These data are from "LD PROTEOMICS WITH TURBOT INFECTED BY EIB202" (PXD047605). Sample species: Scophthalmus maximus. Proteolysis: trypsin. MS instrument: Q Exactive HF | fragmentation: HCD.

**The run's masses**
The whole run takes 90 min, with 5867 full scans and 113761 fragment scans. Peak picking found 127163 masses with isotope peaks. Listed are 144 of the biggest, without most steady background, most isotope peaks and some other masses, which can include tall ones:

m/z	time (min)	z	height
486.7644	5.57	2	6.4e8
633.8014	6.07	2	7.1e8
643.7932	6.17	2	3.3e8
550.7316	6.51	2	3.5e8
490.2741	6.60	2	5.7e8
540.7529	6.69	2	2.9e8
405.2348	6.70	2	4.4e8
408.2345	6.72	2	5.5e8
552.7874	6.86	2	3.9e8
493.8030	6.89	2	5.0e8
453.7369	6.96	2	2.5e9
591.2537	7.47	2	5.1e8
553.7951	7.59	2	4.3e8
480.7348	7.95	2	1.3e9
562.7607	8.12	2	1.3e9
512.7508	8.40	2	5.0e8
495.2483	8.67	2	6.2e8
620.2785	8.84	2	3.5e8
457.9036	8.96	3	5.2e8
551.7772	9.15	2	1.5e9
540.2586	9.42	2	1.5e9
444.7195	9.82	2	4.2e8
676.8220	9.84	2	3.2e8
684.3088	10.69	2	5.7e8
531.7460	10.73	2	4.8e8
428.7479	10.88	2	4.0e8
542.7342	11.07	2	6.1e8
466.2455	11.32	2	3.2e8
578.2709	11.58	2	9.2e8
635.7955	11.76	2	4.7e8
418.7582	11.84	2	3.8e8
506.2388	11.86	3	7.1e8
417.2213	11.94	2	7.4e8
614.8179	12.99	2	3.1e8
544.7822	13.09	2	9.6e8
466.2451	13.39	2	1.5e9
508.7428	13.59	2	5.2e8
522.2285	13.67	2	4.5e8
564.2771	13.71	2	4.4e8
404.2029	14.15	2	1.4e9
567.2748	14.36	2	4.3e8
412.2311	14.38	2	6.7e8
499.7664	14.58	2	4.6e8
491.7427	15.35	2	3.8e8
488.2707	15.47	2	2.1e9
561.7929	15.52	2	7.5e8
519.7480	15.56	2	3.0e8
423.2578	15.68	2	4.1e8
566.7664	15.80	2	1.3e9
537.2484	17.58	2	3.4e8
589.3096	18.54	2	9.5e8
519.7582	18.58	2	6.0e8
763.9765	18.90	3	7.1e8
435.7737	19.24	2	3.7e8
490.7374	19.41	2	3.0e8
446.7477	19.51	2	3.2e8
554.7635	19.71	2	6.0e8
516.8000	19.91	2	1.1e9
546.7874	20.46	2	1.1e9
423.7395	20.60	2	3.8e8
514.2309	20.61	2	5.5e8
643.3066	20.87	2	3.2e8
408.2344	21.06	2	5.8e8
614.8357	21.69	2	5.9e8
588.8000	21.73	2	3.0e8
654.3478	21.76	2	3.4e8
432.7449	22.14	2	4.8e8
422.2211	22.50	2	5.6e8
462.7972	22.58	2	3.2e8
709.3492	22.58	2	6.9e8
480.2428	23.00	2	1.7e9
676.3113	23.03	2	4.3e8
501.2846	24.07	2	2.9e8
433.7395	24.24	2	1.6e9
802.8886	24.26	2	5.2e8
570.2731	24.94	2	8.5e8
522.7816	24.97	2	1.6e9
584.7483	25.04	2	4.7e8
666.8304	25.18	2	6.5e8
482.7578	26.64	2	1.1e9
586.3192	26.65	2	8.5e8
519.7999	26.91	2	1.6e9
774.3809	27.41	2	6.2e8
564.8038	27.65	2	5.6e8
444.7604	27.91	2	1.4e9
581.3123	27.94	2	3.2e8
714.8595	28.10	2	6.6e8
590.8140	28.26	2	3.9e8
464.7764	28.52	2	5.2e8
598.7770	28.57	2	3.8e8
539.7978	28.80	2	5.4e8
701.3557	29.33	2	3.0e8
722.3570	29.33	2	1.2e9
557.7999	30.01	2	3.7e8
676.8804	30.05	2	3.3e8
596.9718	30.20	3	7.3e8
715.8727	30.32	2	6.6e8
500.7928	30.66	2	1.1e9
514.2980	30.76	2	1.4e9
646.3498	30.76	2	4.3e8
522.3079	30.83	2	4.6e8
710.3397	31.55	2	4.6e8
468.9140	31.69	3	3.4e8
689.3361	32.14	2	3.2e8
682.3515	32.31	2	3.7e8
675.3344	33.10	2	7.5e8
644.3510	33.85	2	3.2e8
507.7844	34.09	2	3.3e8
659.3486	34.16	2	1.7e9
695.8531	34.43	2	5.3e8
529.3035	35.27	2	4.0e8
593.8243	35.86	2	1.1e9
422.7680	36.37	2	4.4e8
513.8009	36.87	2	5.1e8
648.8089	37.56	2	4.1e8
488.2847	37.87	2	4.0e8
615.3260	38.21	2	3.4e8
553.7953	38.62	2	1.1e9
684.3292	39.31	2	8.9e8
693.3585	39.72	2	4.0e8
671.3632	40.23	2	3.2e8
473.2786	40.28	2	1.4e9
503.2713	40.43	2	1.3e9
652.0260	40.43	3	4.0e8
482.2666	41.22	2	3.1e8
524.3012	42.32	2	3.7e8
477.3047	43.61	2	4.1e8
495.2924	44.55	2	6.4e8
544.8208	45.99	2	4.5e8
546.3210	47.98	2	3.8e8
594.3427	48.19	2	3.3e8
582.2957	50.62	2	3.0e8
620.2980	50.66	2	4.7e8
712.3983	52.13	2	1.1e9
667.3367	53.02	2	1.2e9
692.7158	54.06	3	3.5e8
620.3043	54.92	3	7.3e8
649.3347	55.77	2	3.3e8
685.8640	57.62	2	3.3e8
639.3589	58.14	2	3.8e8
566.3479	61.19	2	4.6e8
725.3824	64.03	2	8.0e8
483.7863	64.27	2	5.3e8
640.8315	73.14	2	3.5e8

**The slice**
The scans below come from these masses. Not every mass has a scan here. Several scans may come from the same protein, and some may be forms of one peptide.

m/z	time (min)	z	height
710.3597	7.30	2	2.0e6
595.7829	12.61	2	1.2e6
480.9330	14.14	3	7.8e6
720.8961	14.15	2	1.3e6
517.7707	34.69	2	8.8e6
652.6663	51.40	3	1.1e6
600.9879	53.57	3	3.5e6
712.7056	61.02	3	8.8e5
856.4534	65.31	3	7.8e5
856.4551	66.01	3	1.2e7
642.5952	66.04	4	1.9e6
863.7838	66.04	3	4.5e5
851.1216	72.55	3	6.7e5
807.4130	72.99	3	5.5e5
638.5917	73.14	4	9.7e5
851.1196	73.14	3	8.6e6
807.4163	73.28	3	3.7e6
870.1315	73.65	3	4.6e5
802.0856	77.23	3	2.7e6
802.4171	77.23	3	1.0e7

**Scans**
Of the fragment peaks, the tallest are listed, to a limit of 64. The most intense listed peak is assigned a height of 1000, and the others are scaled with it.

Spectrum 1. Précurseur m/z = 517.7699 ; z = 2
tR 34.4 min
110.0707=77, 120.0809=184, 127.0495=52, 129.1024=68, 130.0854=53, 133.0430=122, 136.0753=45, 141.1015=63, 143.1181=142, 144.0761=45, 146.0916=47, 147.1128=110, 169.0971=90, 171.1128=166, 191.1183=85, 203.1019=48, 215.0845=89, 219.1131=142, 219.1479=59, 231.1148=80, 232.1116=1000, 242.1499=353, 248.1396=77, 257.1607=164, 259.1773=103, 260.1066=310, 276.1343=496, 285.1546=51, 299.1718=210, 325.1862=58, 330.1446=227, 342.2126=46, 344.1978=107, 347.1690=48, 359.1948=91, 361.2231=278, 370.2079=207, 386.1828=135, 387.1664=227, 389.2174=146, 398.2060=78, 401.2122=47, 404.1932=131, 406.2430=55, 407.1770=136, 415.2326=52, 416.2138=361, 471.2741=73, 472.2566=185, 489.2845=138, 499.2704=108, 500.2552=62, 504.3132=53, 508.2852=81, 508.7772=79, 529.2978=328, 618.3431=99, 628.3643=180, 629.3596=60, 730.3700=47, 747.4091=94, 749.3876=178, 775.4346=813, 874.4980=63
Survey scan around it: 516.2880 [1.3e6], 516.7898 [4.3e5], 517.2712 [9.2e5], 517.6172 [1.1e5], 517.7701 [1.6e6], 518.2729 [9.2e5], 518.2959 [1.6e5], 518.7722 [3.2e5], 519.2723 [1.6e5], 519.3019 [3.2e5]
Peptide call: C[+57.0215]VFVIGPDK (99%)
From: Peroxiredoxin-6 (Prx6, D8X0S5)
Matched peaks: y1 = 147.1128, y3 = 359.1948, y4 = 416.2138, y5 = 529.2978, y6 = 628.3643, y7 = 775.4346, y8 = 874.4980, b2 = 260.1066, b3 = 407.1770, y1-H2O = 129.1024, y1-NH3 = 130.0854, y4-H2O = 398.2060, a1 = 133.0430, a2 = 232.1116, immonium F = 120.0809

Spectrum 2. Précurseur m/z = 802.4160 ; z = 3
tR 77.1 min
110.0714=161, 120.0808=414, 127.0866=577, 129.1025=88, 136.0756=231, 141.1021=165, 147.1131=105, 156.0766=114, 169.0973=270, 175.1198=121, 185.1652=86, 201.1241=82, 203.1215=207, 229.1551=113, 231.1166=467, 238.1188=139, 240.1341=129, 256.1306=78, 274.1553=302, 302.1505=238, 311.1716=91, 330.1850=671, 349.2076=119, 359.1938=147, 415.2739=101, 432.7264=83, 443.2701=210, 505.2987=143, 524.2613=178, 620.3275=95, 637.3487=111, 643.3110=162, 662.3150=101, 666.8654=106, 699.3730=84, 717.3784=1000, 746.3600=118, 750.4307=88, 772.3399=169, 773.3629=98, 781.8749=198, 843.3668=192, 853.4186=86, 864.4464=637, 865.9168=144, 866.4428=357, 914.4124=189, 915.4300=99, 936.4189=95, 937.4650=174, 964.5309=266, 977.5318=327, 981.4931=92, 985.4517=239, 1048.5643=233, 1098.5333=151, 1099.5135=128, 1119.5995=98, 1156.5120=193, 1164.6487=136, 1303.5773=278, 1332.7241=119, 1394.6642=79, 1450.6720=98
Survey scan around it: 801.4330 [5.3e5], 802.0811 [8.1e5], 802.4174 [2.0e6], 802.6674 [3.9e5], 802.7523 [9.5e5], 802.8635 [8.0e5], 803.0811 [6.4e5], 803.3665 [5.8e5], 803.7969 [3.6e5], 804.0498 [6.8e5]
Peptide call: VMVIPSLSEEEAAALFPN[+0.9840]GVTTK at M+1 (70%)
From: Peroxiredoxin-6 (Prx6, D8X0S5), if the peptide is right
Matched peaks: y1 = 147.1131, y3 = 349.2076, y5 = 505.2987, y6 = 620.3275, y7 = 717.3784, y7^2+ = 359.1938, y8 = 864.4464, y8^2+ = 432.7264, y9 = 977.5318, y10 = 1048.5643, y11 = 1119.5995, y19^2+ = 981.4931, b2 = 231.1166, b3 = 330.1850, b4 = 443.2701, y1-H2O = 129.1025, y6-NH3^2+ = 302.1505, y7-H2O = 699.3730, a2 = 203.1215, a4 = 415.2739, int SL = 201.1241, immonium F = 120.0808

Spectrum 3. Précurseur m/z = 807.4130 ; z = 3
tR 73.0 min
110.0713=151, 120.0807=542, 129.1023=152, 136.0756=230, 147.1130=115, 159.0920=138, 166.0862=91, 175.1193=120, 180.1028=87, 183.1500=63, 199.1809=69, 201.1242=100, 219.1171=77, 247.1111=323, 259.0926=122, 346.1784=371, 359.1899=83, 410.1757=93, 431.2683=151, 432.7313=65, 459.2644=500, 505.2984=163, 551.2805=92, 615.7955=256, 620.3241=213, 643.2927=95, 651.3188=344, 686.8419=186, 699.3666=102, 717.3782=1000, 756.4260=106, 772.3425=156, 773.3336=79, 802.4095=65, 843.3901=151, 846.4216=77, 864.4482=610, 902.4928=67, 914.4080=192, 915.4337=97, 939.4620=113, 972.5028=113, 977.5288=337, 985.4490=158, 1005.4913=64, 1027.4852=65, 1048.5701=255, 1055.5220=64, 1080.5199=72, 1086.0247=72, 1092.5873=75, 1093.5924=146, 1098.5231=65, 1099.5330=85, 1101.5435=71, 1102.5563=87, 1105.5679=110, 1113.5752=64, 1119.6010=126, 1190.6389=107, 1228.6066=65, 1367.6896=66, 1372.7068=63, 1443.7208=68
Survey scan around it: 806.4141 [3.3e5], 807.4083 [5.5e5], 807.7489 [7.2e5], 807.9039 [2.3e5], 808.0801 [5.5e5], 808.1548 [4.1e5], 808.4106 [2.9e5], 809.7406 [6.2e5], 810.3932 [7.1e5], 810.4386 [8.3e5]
Peptide call: VM[+15.9949]VIPSLSEEEAAALFPN[+0.9840]GVTTK (99%)
From: Peroxiredoxin-6 (Prx6, D8X0S5)
Matched peaks: y1 = 147.1130, y5 = 505.2984, y6 = 620.3241, y7 = 717.3782, y7^2+ = 359.1899, y8 = 864.4482, y8^2+ = 432.7313, y9 = 977.5288, y10 = 1048.5701, y11 = 1119.6010, y12 = 1190.6389, b2 = 247.1111, b3 = 346.1784, b4 = 459.2644, b7 = 756.4260, b9 = 972.5028, b10 = 1101.5435, b14 = 1443.7208, y1-H2O = 129.1023, y7-H2O = 699.3666, y8-H2O = 846.4216, a2 = 219.1171, a4 = 431.2683, int SL = 201.1242, int EE = 259.0926, int PSLSEE = 643.2927, immonium F = 120.0807, b10 isotope = 1102.5563

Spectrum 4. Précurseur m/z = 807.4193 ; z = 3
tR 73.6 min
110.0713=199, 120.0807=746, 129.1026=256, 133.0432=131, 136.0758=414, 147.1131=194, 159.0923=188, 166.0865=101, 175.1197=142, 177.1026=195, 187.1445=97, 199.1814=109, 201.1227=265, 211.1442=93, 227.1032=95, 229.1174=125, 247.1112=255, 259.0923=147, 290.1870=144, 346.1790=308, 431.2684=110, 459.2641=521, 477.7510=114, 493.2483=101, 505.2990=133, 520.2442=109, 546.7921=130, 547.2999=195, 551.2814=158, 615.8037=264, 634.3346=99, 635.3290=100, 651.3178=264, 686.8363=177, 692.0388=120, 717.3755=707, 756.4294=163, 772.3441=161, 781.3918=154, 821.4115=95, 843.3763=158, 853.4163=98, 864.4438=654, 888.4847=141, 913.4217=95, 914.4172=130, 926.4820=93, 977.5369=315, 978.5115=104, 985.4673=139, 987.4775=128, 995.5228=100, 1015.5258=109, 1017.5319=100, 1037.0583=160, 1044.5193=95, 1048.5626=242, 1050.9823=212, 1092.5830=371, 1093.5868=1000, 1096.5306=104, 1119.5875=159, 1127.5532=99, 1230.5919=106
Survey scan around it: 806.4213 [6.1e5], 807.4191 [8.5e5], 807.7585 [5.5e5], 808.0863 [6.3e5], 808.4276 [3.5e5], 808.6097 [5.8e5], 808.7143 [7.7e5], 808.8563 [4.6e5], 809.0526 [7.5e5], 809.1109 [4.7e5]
Same precursor as scan 3. Recurring here: scan 3's b7, y1, y5, y7, y8, y9, y10 and y11.
Peptide call: VM[+15.9949]VIPSLSEEEAAALFPN[+0.9840]GVTTK (90%)
From: Peroxiredoxin-6 (Prx6, D8X0S5)
Matched peaks: y1 = 147.1131, y5 = 505.2990, y7 = 717.3755, y8 = 864.4438, y9 = 977.5369, y10 = 1048.5626, y11 = 1119.5875, b2 = 247.1112, b3 = 346.1790, b4 = 459.2641, b7 = 756.4294, b11 = 1230.5919, y1-H2O = 129.1026, a4 = 431.2684, immonium F = 120.0807

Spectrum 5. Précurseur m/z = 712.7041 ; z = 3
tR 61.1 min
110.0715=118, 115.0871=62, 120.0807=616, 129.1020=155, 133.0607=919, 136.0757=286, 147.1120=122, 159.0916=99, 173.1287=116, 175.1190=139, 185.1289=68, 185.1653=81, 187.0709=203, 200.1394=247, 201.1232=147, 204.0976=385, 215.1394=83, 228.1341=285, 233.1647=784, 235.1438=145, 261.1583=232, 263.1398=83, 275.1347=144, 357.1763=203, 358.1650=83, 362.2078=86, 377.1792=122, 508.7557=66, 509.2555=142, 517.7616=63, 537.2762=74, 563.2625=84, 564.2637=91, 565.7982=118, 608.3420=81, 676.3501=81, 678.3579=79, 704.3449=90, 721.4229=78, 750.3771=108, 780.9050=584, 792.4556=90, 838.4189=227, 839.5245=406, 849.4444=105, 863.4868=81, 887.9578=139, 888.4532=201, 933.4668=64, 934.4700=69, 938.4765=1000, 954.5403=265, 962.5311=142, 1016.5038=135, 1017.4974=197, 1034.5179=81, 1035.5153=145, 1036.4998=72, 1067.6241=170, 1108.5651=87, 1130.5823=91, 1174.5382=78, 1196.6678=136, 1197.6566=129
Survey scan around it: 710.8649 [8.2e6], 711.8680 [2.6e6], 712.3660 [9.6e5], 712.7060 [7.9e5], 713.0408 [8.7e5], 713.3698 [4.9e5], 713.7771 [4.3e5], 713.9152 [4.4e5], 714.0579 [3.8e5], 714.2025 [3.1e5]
Peptide call: FITVDPDRDDVAALAQYVK (99%)
From: Thioredoxin domain-containing protein (F2P81_017804, A0A2U9B359)
Matched peaks: y1 = 147.1120, y5 = 608.3420, y6 = 721.4229, y7 = 792.4556, y8 = 863.4868, y14^2+ = 780.9050, y15^2+ = 838.4189, y16^2+ = 887.9578, y17^2+ = 938.4765, b2 = 261.1583, b3 = 362.2078, b10 = 1174.5382, y1-H2O = 129.1020, a2 = 233.1647, int DVAA = 357.1763, immonium F = 120.0807, immonium Y = 136.0757, y16^2+ isotope = 888.4532

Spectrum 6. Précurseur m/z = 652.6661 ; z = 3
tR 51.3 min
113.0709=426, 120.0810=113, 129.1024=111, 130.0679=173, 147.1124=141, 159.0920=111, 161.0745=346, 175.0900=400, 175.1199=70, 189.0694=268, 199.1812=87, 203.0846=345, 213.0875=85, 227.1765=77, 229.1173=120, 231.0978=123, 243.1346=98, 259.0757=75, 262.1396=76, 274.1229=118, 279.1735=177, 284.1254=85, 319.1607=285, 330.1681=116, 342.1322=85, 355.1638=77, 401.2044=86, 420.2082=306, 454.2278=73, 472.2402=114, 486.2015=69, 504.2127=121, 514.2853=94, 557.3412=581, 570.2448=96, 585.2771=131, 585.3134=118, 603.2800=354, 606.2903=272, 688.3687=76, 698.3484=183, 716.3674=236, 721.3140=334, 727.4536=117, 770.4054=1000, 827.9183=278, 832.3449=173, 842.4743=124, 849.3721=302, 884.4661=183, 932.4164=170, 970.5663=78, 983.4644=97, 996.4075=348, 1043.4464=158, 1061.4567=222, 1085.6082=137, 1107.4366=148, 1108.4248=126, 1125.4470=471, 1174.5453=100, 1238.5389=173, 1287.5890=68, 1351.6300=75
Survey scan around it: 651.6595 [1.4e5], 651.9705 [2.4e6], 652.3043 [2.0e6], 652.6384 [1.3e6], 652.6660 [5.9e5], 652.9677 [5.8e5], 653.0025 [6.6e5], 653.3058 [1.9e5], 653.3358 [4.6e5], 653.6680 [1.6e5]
Peptide call: GMLDPDEIDKDGIPLTAR (99%)
From: Peroxiredoxin-6 (Prx6, D8X0S5)
Matched peaks: y1 = 175.1199, y5 = 557.3412, y5^2+ = 279.1735, y7 = 727.4536, y8 = 842.4743, y9 = 970.5663, y10 = 1085.6082, y14^2+ = 770.4054, y15^2+ = 827.9183, y16^2+ = 884.4661, b2 = 189.0694, a2 = 161.0745, int PDE = 342.1322, int IDKD = 472.2402, int PDEID = 570.2448

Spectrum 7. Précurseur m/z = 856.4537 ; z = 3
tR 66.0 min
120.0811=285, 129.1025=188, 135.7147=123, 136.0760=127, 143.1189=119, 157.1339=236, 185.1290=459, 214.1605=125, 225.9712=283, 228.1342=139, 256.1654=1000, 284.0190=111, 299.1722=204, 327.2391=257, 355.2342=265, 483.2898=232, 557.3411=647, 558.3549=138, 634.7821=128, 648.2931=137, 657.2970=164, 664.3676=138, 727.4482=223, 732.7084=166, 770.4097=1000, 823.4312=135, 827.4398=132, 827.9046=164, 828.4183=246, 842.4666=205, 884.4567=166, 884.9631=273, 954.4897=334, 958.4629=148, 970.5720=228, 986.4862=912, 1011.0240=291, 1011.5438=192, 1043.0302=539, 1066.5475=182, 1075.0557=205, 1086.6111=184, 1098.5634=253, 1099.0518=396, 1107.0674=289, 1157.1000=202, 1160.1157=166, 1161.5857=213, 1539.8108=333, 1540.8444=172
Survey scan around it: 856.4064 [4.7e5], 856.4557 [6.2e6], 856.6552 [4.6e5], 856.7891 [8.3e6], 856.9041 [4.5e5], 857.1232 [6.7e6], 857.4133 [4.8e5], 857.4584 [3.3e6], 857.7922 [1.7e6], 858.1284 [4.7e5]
Compared with scan 6, this peptide measures about 611.36 Da heavier. Recurring here: that scan's y5, y7, y8, y9, y14^2+, y15^2+ and y16^2+.
Peptide call: ALAVQLGM[+15.9949]LDPDEIDKDGIPLTAR (99%)
From: Peroxiredoxin-6 (Prx6, D8X0S5)
Matched peaks: y5 = 557.3411, y7 = 727.4482, y8 = 842.4666, y9 = 970.5720, y12^2+ = 664.3676, y14 = 1539.8108, y14^2+ = 770.4097, y15^2+ = 827.9046, y16^2+ = 884.4567, y18^2+ = 986.4862, y19^2+ = 1043.0302, y20^2+ = 1107.0674, b2 = 185.1290, b3 = 256.1654, b4 = 355.2342, b5 = 483.2898, b22^2+ = 1161.5857, y18-CH4SO^2+ = 954.4897, y20-CH4SO^2+ = 1075.0557, y20-NH3^2+ = 1098.5634, a2 = 157.1339, a4 = 327.2391, int VQ = 228.1342, int AVQ = 299.1722, y16^2+ isotope = 884.9631

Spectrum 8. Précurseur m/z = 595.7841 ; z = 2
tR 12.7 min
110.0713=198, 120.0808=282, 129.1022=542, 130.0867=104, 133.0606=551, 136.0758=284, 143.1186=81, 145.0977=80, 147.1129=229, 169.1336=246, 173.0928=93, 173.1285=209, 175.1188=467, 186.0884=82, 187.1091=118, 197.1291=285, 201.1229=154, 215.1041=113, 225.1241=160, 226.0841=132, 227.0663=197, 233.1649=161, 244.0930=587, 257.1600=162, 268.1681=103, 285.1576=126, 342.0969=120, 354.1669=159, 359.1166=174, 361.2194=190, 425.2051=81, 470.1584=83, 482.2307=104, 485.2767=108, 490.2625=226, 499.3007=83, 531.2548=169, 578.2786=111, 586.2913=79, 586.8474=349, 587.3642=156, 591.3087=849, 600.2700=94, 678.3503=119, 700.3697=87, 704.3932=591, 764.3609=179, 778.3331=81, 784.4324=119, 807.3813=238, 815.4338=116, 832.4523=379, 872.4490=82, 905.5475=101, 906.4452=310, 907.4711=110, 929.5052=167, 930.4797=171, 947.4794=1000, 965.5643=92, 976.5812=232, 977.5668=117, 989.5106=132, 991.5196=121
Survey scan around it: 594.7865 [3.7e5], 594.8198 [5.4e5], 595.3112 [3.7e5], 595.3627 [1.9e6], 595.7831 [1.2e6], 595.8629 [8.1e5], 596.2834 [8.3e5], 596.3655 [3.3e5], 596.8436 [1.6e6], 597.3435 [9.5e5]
Peptide call: DQDQLTESVR (99%)
From: Thioredoxin domain-containing protein (F2P81_017804, A0A2U9B359)
Matched peaks: y1 = 175.1188, y3 = 361.2194, y4 = 490.2625, y5 = 591.3087, y6 = 704.3932, y7 = 832.4523, y8 = 947.4794, b2 = 244.0930, b3 = 359.1166, y2-NH3 = 257.1600, b2-H2O = 226.0841, b2-NH3 = 227.0663, b3-NH3 = 342.0969

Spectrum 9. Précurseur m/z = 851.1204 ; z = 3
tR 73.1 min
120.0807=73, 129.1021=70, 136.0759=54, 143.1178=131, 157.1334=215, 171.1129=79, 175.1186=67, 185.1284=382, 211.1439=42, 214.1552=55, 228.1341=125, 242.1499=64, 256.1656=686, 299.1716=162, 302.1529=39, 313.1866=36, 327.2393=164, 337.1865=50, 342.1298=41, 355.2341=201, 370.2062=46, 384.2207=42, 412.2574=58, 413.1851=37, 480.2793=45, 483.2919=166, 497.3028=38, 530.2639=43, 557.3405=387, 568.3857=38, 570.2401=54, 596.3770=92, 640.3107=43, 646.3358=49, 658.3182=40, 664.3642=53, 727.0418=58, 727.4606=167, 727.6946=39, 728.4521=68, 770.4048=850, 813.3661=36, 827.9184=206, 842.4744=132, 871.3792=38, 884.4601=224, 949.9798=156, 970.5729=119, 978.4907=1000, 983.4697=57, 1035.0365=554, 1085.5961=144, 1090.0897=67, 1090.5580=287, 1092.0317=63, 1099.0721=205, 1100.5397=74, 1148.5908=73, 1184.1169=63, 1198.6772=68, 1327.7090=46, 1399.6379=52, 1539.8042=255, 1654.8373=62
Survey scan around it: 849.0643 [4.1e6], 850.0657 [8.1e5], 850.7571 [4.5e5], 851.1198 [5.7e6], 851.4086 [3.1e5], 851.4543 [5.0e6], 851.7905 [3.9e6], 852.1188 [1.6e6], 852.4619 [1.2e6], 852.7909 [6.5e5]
Against scan 7, the neutral mass is about 16.00 Da lighter. The peaks in common include scan 7's y5, y8, y9, y12^2+, y14, y14^2+, y15^2+ and y16^2+. Moved by the same mass, divided by the ion's charge: scan 7's y18^2+ to 978.4907, y19^2+ to 1035.0365, y20^2+ to 1099.0721.
Peptide call: ALAVQLGMLDPDEIDKDGIPLTAR (99%)
From: Peroxiredoxin-6 (Prx6, D8X0S5)
Matched peaks: y1 = 175.1186, y5 = 557.3405, y8 = 842.4744, y9 = 970.5729, y10 = 1085.5961, y11 = 1198.6772, y12^2+ = 664.3642, y14 = 1539.8042, y14^2+ = 770.4048, y15 = 1654.8373, y15^2+ = 827.9184, y16^2+ = 884.4601, y17^2+ = 949.9798, y18^2+ = 978.4907, y19^2+ = 1035.0365, y20^2+ = 1099.0721, y21^2+ = 1148.5908, y22^2+ = 1184.1169, b2 = 185.1284, b3 = 256.1656, b4 = 355.2341, b5 = 483.2919, b6 = 596.3770, y20-NH3^2+ = 1090.5580, a2 = 157.1334, a4 = 327.2393, a6 = 568.3857, int AV-CO = 143.1178, int AV = 171.1129, int IP = 211.1439, int QL-CO = 214.1552, int VQ = 228.1341, int QL = 242.1499, int AVQ = 299.1716, int LGM = 302.1529, int PDE = 342.1298, int LAVQ = 412.2574, int PDEID = 570.2401

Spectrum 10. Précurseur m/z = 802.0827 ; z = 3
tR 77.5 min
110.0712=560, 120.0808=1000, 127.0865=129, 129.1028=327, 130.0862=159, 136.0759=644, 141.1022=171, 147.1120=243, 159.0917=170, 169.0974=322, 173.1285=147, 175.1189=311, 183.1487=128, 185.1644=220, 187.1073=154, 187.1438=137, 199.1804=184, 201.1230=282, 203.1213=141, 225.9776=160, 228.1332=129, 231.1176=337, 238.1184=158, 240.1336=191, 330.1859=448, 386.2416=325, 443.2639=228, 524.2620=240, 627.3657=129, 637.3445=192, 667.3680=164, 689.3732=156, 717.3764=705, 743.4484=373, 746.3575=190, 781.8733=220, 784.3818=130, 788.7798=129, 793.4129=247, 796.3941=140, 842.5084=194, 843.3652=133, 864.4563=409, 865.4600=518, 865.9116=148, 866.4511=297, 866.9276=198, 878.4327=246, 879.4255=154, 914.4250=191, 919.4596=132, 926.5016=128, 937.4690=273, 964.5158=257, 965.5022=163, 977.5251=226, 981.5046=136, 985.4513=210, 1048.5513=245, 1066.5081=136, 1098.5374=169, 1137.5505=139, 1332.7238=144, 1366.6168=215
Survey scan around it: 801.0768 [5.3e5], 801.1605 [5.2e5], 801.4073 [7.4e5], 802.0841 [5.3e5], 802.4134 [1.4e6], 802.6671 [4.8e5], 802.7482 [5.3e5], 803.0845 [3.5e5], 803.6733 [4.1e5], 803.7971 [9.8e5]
Compared with scan 3, the neutral mass is about 15.99 Da lighter. The peaks in common include scan 3's y1, y7, y8, y9 and y10. Moved by the same mass: that scan's b2 to 231.1176, b3 to 330.1859, b4 to 443.2639.
Peptide call: VMVIPSLSEEEAAALFPN[+0.9840]GVTTK (80%)
From: Peroxiredoxin-6 (Prx6, D8X0S5), if the peptide is right
Matched peaks: y1 = 147.1120, y7 = 717.3764, y8 = 864.4563, y9 = 977.5251, y10 = 1048.5513, y19^2+ = 981.5046, b2 = 231.1176, b3 = 330.1859, b4 = 443.2639, b6 = 627.3657, y1-H2O = 129.1028, y1-NH3 = 130.0862, a2 = 203.1213, precursor-NH3^3+ = 796.3941, immonium F = 120.0808

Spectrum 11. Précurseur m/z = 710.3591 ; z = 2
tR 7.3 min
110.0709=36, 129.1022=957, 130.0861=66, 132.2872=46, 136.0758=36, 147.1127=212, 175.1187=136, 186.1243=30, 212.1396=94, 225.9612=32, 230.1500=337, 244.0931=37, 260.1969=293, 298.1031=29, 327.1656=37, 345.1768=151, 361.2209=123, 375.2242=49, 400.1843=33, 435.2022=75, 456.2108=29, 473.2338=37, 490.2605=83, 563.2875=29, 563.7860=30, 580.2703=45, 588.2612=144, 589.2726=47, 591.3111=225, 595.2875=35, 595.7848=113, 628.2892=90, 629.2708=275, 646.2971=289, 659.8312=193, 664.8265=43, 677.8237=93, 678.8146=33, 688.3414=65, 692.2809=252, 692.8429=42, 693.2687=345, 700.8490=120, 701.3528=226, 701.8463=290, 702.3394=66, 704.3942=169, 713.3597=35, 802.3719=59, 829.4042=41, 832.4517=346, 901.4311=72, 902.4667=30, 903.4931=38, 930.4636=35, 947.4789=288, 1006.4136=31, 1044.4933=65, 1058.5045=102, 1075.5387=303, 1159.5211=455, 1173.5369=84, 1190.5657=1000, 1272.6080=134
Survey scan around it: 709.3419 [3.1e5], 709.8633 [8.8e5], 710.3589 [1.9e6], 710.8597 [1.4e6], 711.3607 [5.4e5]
Against scan 8, the neutral mass is about 229.15 Da heavier. Shared peaks include scan 8's y1, y3, y4, y5, y6, y7 and y8. Shifted by that mass: that scan's b2 to 473.2338 (b4 here), b3 to 588.2612 (b5 here).
Peptide call: TKDQDQLTESVR (99%)
From: Thioredoxin domain-containing protein (F2P81_017804, A0A2U9B359)
Matched peaks: y1 = 175.1187, y3 = 361.2209, y4 = 490.2605, y5 = 591.3111, y6 = 704.3942, y7 = 832.4517, y8 = 947.4789, y9 = 1075.5387, y10 = 1190.5657, y10^2+ = 595.7848, y11^2+ = 659.8312, b2 = 230.1500, b3 = 345.1768, b4 = 473.2338, b5 = 588.2612, b7 = 829.4042, y9-NH3 = 1058.5045, y10-NH3 = 1173.5369, b2-H2O = 212.1396, b3-H2O = 327.1656, b4-NH3 = 456.2108, precursor-H2O^2+ = 701.3528, precursor-NH3^2+ = 701.8463, int DQ = 244.0931

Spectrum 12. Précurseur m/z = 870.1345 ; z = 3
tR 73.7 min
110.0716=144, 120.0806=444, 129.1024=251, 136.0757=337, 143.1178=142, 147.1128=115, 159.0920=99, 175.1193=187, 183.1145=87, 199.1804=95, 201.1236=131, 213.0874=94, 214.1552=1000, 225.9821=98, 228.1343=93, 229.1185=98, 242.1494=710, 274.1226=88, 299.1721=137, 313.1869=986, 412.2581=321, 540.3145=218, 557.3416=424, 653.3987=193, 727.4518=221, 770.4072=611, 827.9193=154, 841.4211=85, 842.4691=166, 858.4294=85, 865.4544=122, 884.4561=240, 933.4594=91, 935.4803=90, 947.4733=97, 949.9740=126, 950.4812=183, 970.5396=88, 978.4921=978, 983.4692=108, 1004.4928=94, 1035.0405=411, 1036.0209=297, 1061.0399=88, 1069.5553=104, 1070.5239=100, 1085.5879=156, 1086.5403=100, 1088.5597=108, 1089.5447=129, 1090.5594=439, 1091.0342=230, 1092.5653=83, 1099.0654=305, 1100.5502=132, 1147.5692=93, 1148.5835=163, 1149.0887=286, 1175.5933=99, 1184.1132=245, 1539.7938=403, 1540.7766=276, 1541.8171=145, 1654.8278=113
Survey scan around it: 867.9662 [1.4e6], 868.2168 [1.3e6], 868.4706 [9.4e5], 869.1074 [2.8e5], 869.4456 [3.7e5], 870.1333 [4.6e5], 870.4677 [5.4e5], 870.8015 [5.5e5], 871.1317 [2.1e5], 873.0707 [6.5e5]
Peptide call: [+57.0215]-ALAVQLGMLDPDEIDKDGIPLTAR (35%)
From: Peroxiredoxin-6 (Prx6, D8X0S5), if the peptide is right
Matched peaks: y1 = 175.1193, y5 = 557.3416, y7 = 727.4518, y8 = 842.4691, y10 = 1085.5879, y14 = 1539.7938, y14^2+ = 770.4072, y15 = 1654.8278, y15^2+ = 827.9193, y16^2+ = 884.4561, y17^2+ = 949.9740, y18^2+ = 978.4921, y19^2+ = 1035.0405, y20^2+ = 1099.0654, y21^2+ = 1148.5835, y22^2+ = 1184.1132, b2 = 242.1494, b3 = 313.1869, b4 = 412.2581, b5 = 540.3145, b6 = 653.3987, b10 = 1069.5553, y20-NH3^2+ = 1090.5594, y22-NH3^2+ = 1175.5933, a2 = 214.1552, int LD-CO = 201.1236, int DP = 213.0874, int VQ = 228.1343, int LD = 229.1185, int AVQ = 299.1721, y17^2+ isotope = 950.4812, y21^2+ isotope = 1149.0887

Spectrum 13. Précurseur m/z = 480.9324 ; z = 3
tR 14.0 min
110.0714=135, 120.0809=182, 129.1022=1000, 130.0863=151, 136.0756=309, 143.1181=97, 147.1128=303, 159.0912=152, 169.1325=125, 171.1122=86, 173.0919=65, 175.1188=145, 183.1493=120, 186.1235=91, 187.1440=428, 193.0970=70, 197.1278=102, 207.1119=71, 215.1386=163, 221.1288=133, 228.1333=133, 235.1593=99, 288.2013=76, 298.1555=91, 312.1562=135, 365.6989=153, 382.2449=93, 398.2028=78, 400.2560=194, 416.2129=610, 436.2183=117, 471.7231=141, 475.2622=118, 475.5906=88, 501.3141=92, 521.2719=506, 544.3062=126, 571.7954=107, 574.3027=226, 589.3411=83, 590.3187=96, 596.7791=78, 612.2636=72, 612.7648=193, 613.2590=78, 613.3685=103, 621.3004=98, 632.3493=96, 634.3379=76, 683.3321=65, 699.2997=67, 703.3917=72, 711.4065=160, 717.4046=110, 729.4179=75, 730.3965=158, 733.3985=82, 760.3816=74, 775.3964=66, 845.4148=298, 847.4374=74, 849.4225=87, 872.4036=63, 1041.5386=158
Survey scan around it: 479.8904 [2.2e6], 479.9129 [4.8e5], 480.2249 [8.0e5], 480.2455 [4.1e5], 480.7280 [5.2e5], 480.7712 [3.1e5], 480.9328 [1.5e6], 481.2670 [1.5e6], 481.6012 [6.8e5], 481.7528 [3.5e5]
Peptide call: KVATPVDWKPGDK (99%)
From: Peroxiredoxin-6 (Prx6, D8X0S5)
Matched peaks: y1 = 147.1128, y4 = 416.2129, y5 = 544.3062, y6 = 730.3965, y6^2+ = 365.6989, y7 = 845.4148, y9 = 1041.5386, y9^2+ = 521.2719, y10^2+ = 571.7954, b4 = 400.2560, b7 = 711.4065, y1-H2O = 129.1022, y1-NH3 = 130.0863, y4-H2O = 398.2028, b4-H2O = 382.2449, precursor-NH3^3+ = 475.2622, int PVD = 312.1562, immonium W = 159.0912

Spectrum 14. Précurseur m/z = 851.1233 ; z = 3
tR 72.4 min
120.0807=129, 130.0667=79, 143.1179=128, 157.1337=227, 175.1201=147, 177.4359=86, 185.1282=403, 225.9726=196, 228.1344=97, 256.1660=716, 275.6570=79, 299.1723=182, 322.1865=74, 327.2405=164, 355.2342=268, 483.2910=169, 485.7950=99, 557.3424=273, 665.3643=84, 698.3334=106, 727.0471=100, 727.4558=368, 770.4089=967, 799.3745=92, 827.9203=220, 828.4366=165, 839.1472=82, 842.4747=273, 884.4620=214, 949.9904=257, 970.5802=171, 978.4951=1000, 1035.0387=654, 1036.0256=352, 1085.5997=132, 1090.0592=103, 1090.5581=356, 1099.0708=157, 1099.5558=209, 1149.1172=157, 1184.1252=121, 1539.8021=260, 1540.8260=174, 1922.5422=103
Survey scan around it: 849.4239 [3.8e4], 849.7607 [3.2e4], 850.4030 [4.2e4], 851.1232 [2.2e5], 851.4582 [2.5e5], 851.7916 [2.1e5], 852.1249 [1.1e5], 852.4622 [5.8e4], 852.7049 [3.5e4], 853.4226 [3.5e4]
Same precursor as scan 9. Shared peaks include scan 9's y14^2+, y15^2+, y16^2+, y17^2+, y18^2+, y19^2+, y20^2+ and y22^2+.
Peptide call: ALAVQLGMLDPDEIDKDGIPLTAR (99%)
From: Peroxiredoxin-6 (Prx6, D8X0S5)
Matched peaks: y1 = 175.1201, y5 = 557.3424, y7 = 727.4558, y8 = 842.4747, y9 = 970.5802, y9^2+ = 485.7950, y10 = 1085.5997, y14 = 1539.8021, y14^2+ = 770.4089, y15^2+ = 827.9203, y16^2+ = 884.4620, y17^2+ = 949.9904, y18^2+ = 978.4951, y19^2+ = 1035.0387, y20^2+ = 1099.0708, y22^2+ = 1184.1252, b2 = 185.1282, b3 = 256.1660, b4 = 355.2342, b5 = 483.2910, y20-H2O^2+ = 1090.0592, y20-NH3^2+ = 1090.5581, a2 = 157.1337, a4 = 327.2405, int VQ = 228.1344, int AVQ = 299.1723

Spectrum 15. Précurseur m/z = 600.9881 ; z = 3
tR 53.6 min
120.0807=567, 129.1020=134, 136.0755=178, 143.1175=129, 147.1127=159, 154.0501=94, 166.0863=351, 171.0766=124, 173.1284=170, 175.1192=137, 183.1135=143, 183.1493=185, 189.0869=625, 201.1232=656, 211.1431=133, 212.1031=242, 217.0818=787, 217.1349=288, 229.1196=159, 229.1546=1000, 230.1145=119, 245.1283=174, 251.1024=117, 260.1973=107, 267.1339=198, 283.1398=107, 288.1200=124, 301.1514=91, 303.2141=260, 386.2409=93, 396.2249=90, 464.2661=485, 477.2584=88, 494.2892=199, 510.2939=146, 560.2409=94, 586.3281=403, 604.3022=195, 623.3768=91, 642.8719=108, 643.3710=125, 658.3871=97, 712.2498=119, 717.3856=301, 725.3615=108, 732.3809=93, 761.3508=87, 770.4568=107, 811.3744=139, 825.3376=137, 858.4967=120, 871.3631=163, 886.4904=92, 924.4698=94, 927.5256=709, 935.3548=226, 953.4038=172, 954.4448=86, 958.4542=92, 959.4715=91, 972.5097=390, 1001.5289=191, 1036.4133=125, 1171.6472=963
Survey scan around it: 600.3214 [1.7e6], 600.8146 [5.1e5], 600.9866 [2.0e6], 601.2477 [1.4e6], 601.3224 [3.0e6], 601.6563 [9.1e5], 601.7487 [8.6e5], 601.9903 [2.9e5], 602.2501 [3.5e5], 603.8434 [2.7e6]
Peptide call: SEAGTALPFPIIADDKR (99%)
From: Peroxiredoxin-6 (Prx6, D8X0S5)
Matched peaks: y1 = 175.1192, y2 = 303.2141, y4^2+ = 267.1339, y5 = 604.3022, y6 = 717.3856, y8 = 927.5256, y8^2+ = 464.2661, y10 = 1171.6472, y10^2+ = 586.3281, y11^2+ = 642.8719, b2 = 217.0818, b3 = 288.1200, a2 = 189.0869, int LP-CO = 183.1493, int LP = 211.1431, int AGT-H2O = 212.1031, int PF-CO = 217.1349, int AGT = 230.1145, int PF = 245.1283, int AGTA = 301.1514, int PIIAD = 510.2939, immonium F = 120.0807, y11^2+ isotope = 643.3710

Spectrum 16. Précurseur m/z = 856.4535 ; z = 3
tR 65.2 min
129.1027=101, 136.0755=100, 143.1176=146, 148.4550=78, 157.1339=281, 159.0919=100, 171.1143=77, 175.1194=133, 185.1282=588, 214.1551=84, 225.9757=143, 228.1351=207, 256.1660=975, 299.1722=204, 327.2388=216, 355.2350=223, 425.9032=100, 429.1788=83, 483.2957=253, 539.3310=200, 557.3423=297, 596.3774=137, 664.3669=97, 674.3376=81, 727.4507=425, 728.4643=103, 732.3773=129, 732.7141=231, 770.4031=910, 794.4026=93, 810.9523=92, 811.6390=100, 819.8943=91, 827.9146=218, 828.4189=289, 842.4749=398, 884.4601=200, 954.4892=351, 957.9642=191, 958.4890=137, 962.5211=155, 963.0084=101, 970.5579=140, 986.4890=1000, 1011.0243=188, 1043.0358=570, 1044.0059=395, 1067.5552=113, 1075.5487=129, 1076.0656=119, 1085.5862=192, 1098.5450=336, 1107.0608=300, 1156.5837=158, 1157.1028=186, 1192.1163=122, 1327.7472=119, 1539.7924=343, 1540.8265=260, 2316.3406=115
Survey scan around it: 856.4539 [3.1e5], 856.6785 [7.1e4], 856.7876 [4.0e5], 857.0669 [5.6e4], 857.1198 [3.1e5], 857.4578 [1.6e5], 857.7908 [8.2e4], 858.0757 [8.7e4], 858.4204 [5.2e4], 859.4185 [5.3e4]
The same precursor as scan 7. Recurring here: scan 7's y12^2+, y14, y14^2+, y15^2+, y16^2+, y18^2+, y19^2+ and y20^2+.
Peptide call: ALAVQLGM[+15.9949]LDPDEIDKDGIPLTAR (99%)
From: Peroxiredoxin-6 (Prx6, D8X0S5)
Matched peaks: y1 = 175.1194, y5 = 557.3423, y7 = 727.4507, y8 = 842.4749, y9 = 970.5579, y10 = 1085.5862, y12^2+ = 664.3669, y14 = 1539.7924, y14^2+ = 770.4031, y15^2+ = 827.9146, y16^2+ = 884.4601, y17^2+ = 957.9642, y18^2+ = 986.4890, y19^2+ = 1043.0358, y20^2+ = 1107.0608, y21^2+ = 1156.5837, y22^2+ = 1192.1163, b2 = 185.1282, b3 = 256.1660, b4 = 355.2350, b5 = 483.2957, b6 = 596.3774, y5-H2O = 539.3310, y18-CH4SO^2+ = 954.4892, y20-NH3^2+ = 1098.5450, a2 = 157.1339, a4 = 327.2388, int AV-CO = 143.1176, int AV = 171.1143, int VQ = 228.1351, int AVQ = 299.1722, y15^2+ isotope = 828.4189

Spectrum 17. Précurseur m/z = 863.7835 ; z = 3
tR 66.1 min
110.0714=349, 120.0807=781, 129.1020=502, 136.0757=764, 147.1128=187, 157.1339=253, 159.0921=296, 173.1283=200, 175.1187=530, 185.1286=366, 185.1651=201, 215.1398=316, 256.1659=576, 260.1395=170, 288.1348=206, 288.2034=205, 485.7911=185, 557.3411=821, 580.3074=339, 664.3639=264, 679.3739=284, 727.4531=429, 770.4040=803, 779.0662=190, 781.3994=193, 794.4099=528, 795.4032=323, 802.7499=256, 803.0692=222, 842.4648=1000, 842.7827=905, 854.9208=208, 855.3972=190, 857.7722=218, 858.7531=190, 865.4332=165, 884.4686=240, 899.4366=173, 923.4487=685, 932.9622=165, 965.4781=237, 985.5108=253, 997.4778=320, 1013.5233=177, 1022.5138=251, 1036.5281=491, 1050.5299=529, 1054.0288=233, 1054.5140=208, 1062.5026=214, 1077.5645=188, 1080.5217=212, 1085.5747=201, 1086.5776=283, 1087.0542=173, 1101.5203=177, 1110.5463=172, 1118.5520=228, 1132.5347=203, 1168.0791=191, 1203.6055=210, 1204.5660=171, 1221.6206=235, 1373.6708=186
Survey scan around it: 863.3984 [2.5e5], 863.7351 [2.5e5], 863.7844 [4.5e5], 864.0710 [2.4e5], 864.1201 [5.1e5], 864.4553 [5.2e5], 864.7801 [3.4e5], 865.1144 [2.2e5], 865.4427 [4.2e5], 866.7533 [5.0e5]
Against scan 7, this peptide measures about 21.99 Da heavier. Recurring here: that scan's b2, b3, y5, y7, y8, y12^2+ and y14^2+. Shifted by that mass, divided by the ion's charge: that scan's y18^2+ to 997.4778, y19^2+ to 1054.0288.
Peptide call: ALAVQLGM[+15.9949]LDPDEIDKDGIPLTAR and a sodium ion in place of a proton (+21.982 Da), position not fixed by the fragments (90%)
From: Peroxiredoxin-6 (Prx6, D8X0S5)
Matched peaks: y1 = 175.1187, y5 = 557.3411, y7 = 727.4531, y8 = 842.4648, y9^2+ = 485.7911, y12^2+ = 664.3639, y14^2+ = 770.4040, y18^2+ = 997.4778, y19^2+ = 1054.0288, b2 = 185.1286, b3 = 256.1659, b10 = 1050.5299, y18-CH4SO^2+ = 965.4781, b16-H2O^2+ = 865.4332, a2 = 157.1339, precursor-H2O^3+ = 857.7722

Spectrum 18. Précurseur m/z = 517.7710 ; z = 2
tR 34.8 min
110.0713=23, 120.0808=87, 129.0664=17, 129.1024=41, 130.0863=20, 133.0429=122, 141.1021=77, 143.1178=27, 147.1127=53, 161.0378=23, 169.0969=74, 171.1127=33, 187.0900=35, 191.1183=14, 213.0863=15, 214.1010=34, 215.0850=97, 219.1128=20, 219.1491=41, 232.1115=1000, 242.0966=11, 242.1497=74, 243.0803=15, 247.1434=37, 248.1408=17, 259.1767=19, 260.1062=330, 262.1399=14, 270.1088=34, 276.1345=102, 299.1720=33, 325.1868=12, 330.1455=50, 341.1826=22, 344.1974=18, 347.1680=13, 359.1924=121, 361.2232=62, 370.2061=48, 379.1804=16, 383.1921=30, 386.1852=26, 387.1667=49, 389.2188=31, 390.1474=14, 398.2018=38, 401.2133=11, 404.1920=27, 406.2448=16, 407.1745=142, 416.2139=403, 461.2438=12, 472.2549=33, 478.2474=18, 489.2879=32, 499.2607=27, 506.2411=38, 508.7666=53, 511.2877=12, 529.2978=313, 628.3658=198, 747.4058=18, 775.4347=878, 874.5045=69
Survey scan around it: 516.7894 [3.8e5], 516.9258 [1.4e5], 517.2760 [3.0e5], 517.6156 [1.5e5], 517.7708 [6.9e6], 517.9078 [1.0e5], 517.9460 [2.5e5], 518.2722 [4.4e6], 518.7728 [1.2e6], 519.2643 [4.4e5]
The same precursor as scan 1 and at about the same time. Shared peaks include scan 1's b3, y1, y3, y4, y5, y6, y7 and y8.
Peptide call: C[+57.0215]VFVIGPDK (99%)
From: Peroxiredoxin-6 (Prx6, D8X0S5)
Matched peaks: y1 = 147.1127, y2 = 262.1399, y3 = 359.1924, y4 = 416.2139, y5 = 529.2978, y6 = 628.3658, y7 = 775.4347, y8 = 874.5045, b2 = 260.1062, b3 = 407.1745, b4 = 506.2411, y1-H2O = 129.1024, y1-NH3 = 130.0863, y3-H2O = 341.1826, y4-H2O = 398.2018, y5-H2O = 511.2877, b2-H2O = 242.0966, a1 = 133.0429, a2 = 232.1115, a3 = 379.1804, a4 = 478.2474, precursor-H2O^2+ = 508.7666, int IG-CO = 143.1178, int IG = 171.1127, int PD = 213.0863, int VF-CO = 219.1491, int VF = 247.1434, int GPD = 270.1088, int IGPD = 383.1921, immonium F = 120.0808

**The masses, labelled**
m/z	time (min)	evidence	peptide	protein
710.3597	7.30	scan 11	TKDQDQLTESVR	Thioredoxin domain-containing protein (A0A2U9B359)
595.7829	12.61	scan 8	DQDQLTESVR	Thioredoxin domain-containing protein (A0A2U9B359)
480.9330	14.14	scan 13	KVATPVDWKPGDK	Prx6
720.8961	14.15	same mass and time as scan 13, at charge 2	KVATPVDWKPGDK	Prx6
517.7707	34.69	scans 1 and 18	C[+57.0215]VFVIGPDK	Prx6
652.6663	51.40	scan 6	GMLDPDEIDKDGIPLTAR	Prx6
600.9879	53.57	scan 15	SEAGTALPFPIIADDKR	Prx6
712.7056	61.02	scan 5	FITVDPDRDDVAALAQYVK	Thioredoxin domain-containing protein (A0A2U9B359)
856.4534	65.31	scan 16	ALAVQLGM[+15.9949]LDPDEIDKDGIPLTAR	Prx6
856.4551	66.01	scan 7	ALAVQLGM[+15.9949]LDPDEIDKDGIPLTAR	Prx6
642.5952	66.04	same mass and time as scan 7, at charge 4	ALAVQLGM[+15.9949]LDPDEIDKDGIPLTAR	Prx6
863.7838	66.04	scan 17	ALAVQLGM[+15.9949]LDPDEIDKDGIPLTAR and a sodium ion in place of a proton (+21.982 Da), position not fixed by the fragments	Prx6
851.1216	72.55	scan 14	ALAVQLGMLDPDEIDKDGIPLTAR	Prx6
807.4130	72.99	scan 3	VM[+15.9949]VIPSLSEEEAAALFPN[+0.9840]GVTTK	Prx6
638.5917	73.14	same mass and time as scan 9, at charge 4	ALAVQLGMLDPDEIDKDGIPLTAR	Prx6
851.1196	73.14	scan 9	ALAVQLGMLDPDEIDKDGIPLTAR	Prx6
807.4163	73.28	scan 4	VM[+15.9949]VIPSLSEEEAAALFPN[+0.9840]GVTTK	Prx6
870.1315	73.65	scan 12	[+57.0215]-ALAVQLGMLDPDEIDKDGIPLTAR (only a guess)	Prx6, if the peptide is right
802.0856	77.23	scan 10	VMVIPSLSEEEAAALFPN[+0.9840]GVTTK (uncertain)	Prx6, if the peptide is right
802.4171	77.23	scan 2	VMVIPSLSEEEAAALFPN[+0.9840]GVTTK at M+1 (uncertain)	Prx6, if the peptide is right

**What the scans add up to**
- Scans 1, 3, 4, 6, 7, 9, 13, 14, 15, 16, 17 and 18: 6 peptides of Peroxiredoxin-6 (Prx6, D8X0S5). These scans cover residues 90-139 and 172-207 of its 221 residues. Scans 2, 10 and 12 may belong here too.
- Scans 5, 8 and 11: 3 peptides of Thioredoxin domain-containing protein (F2P81_017804, A0A2U9B359). These scans cover residues 168-186 and 248-259 of its 268 residues.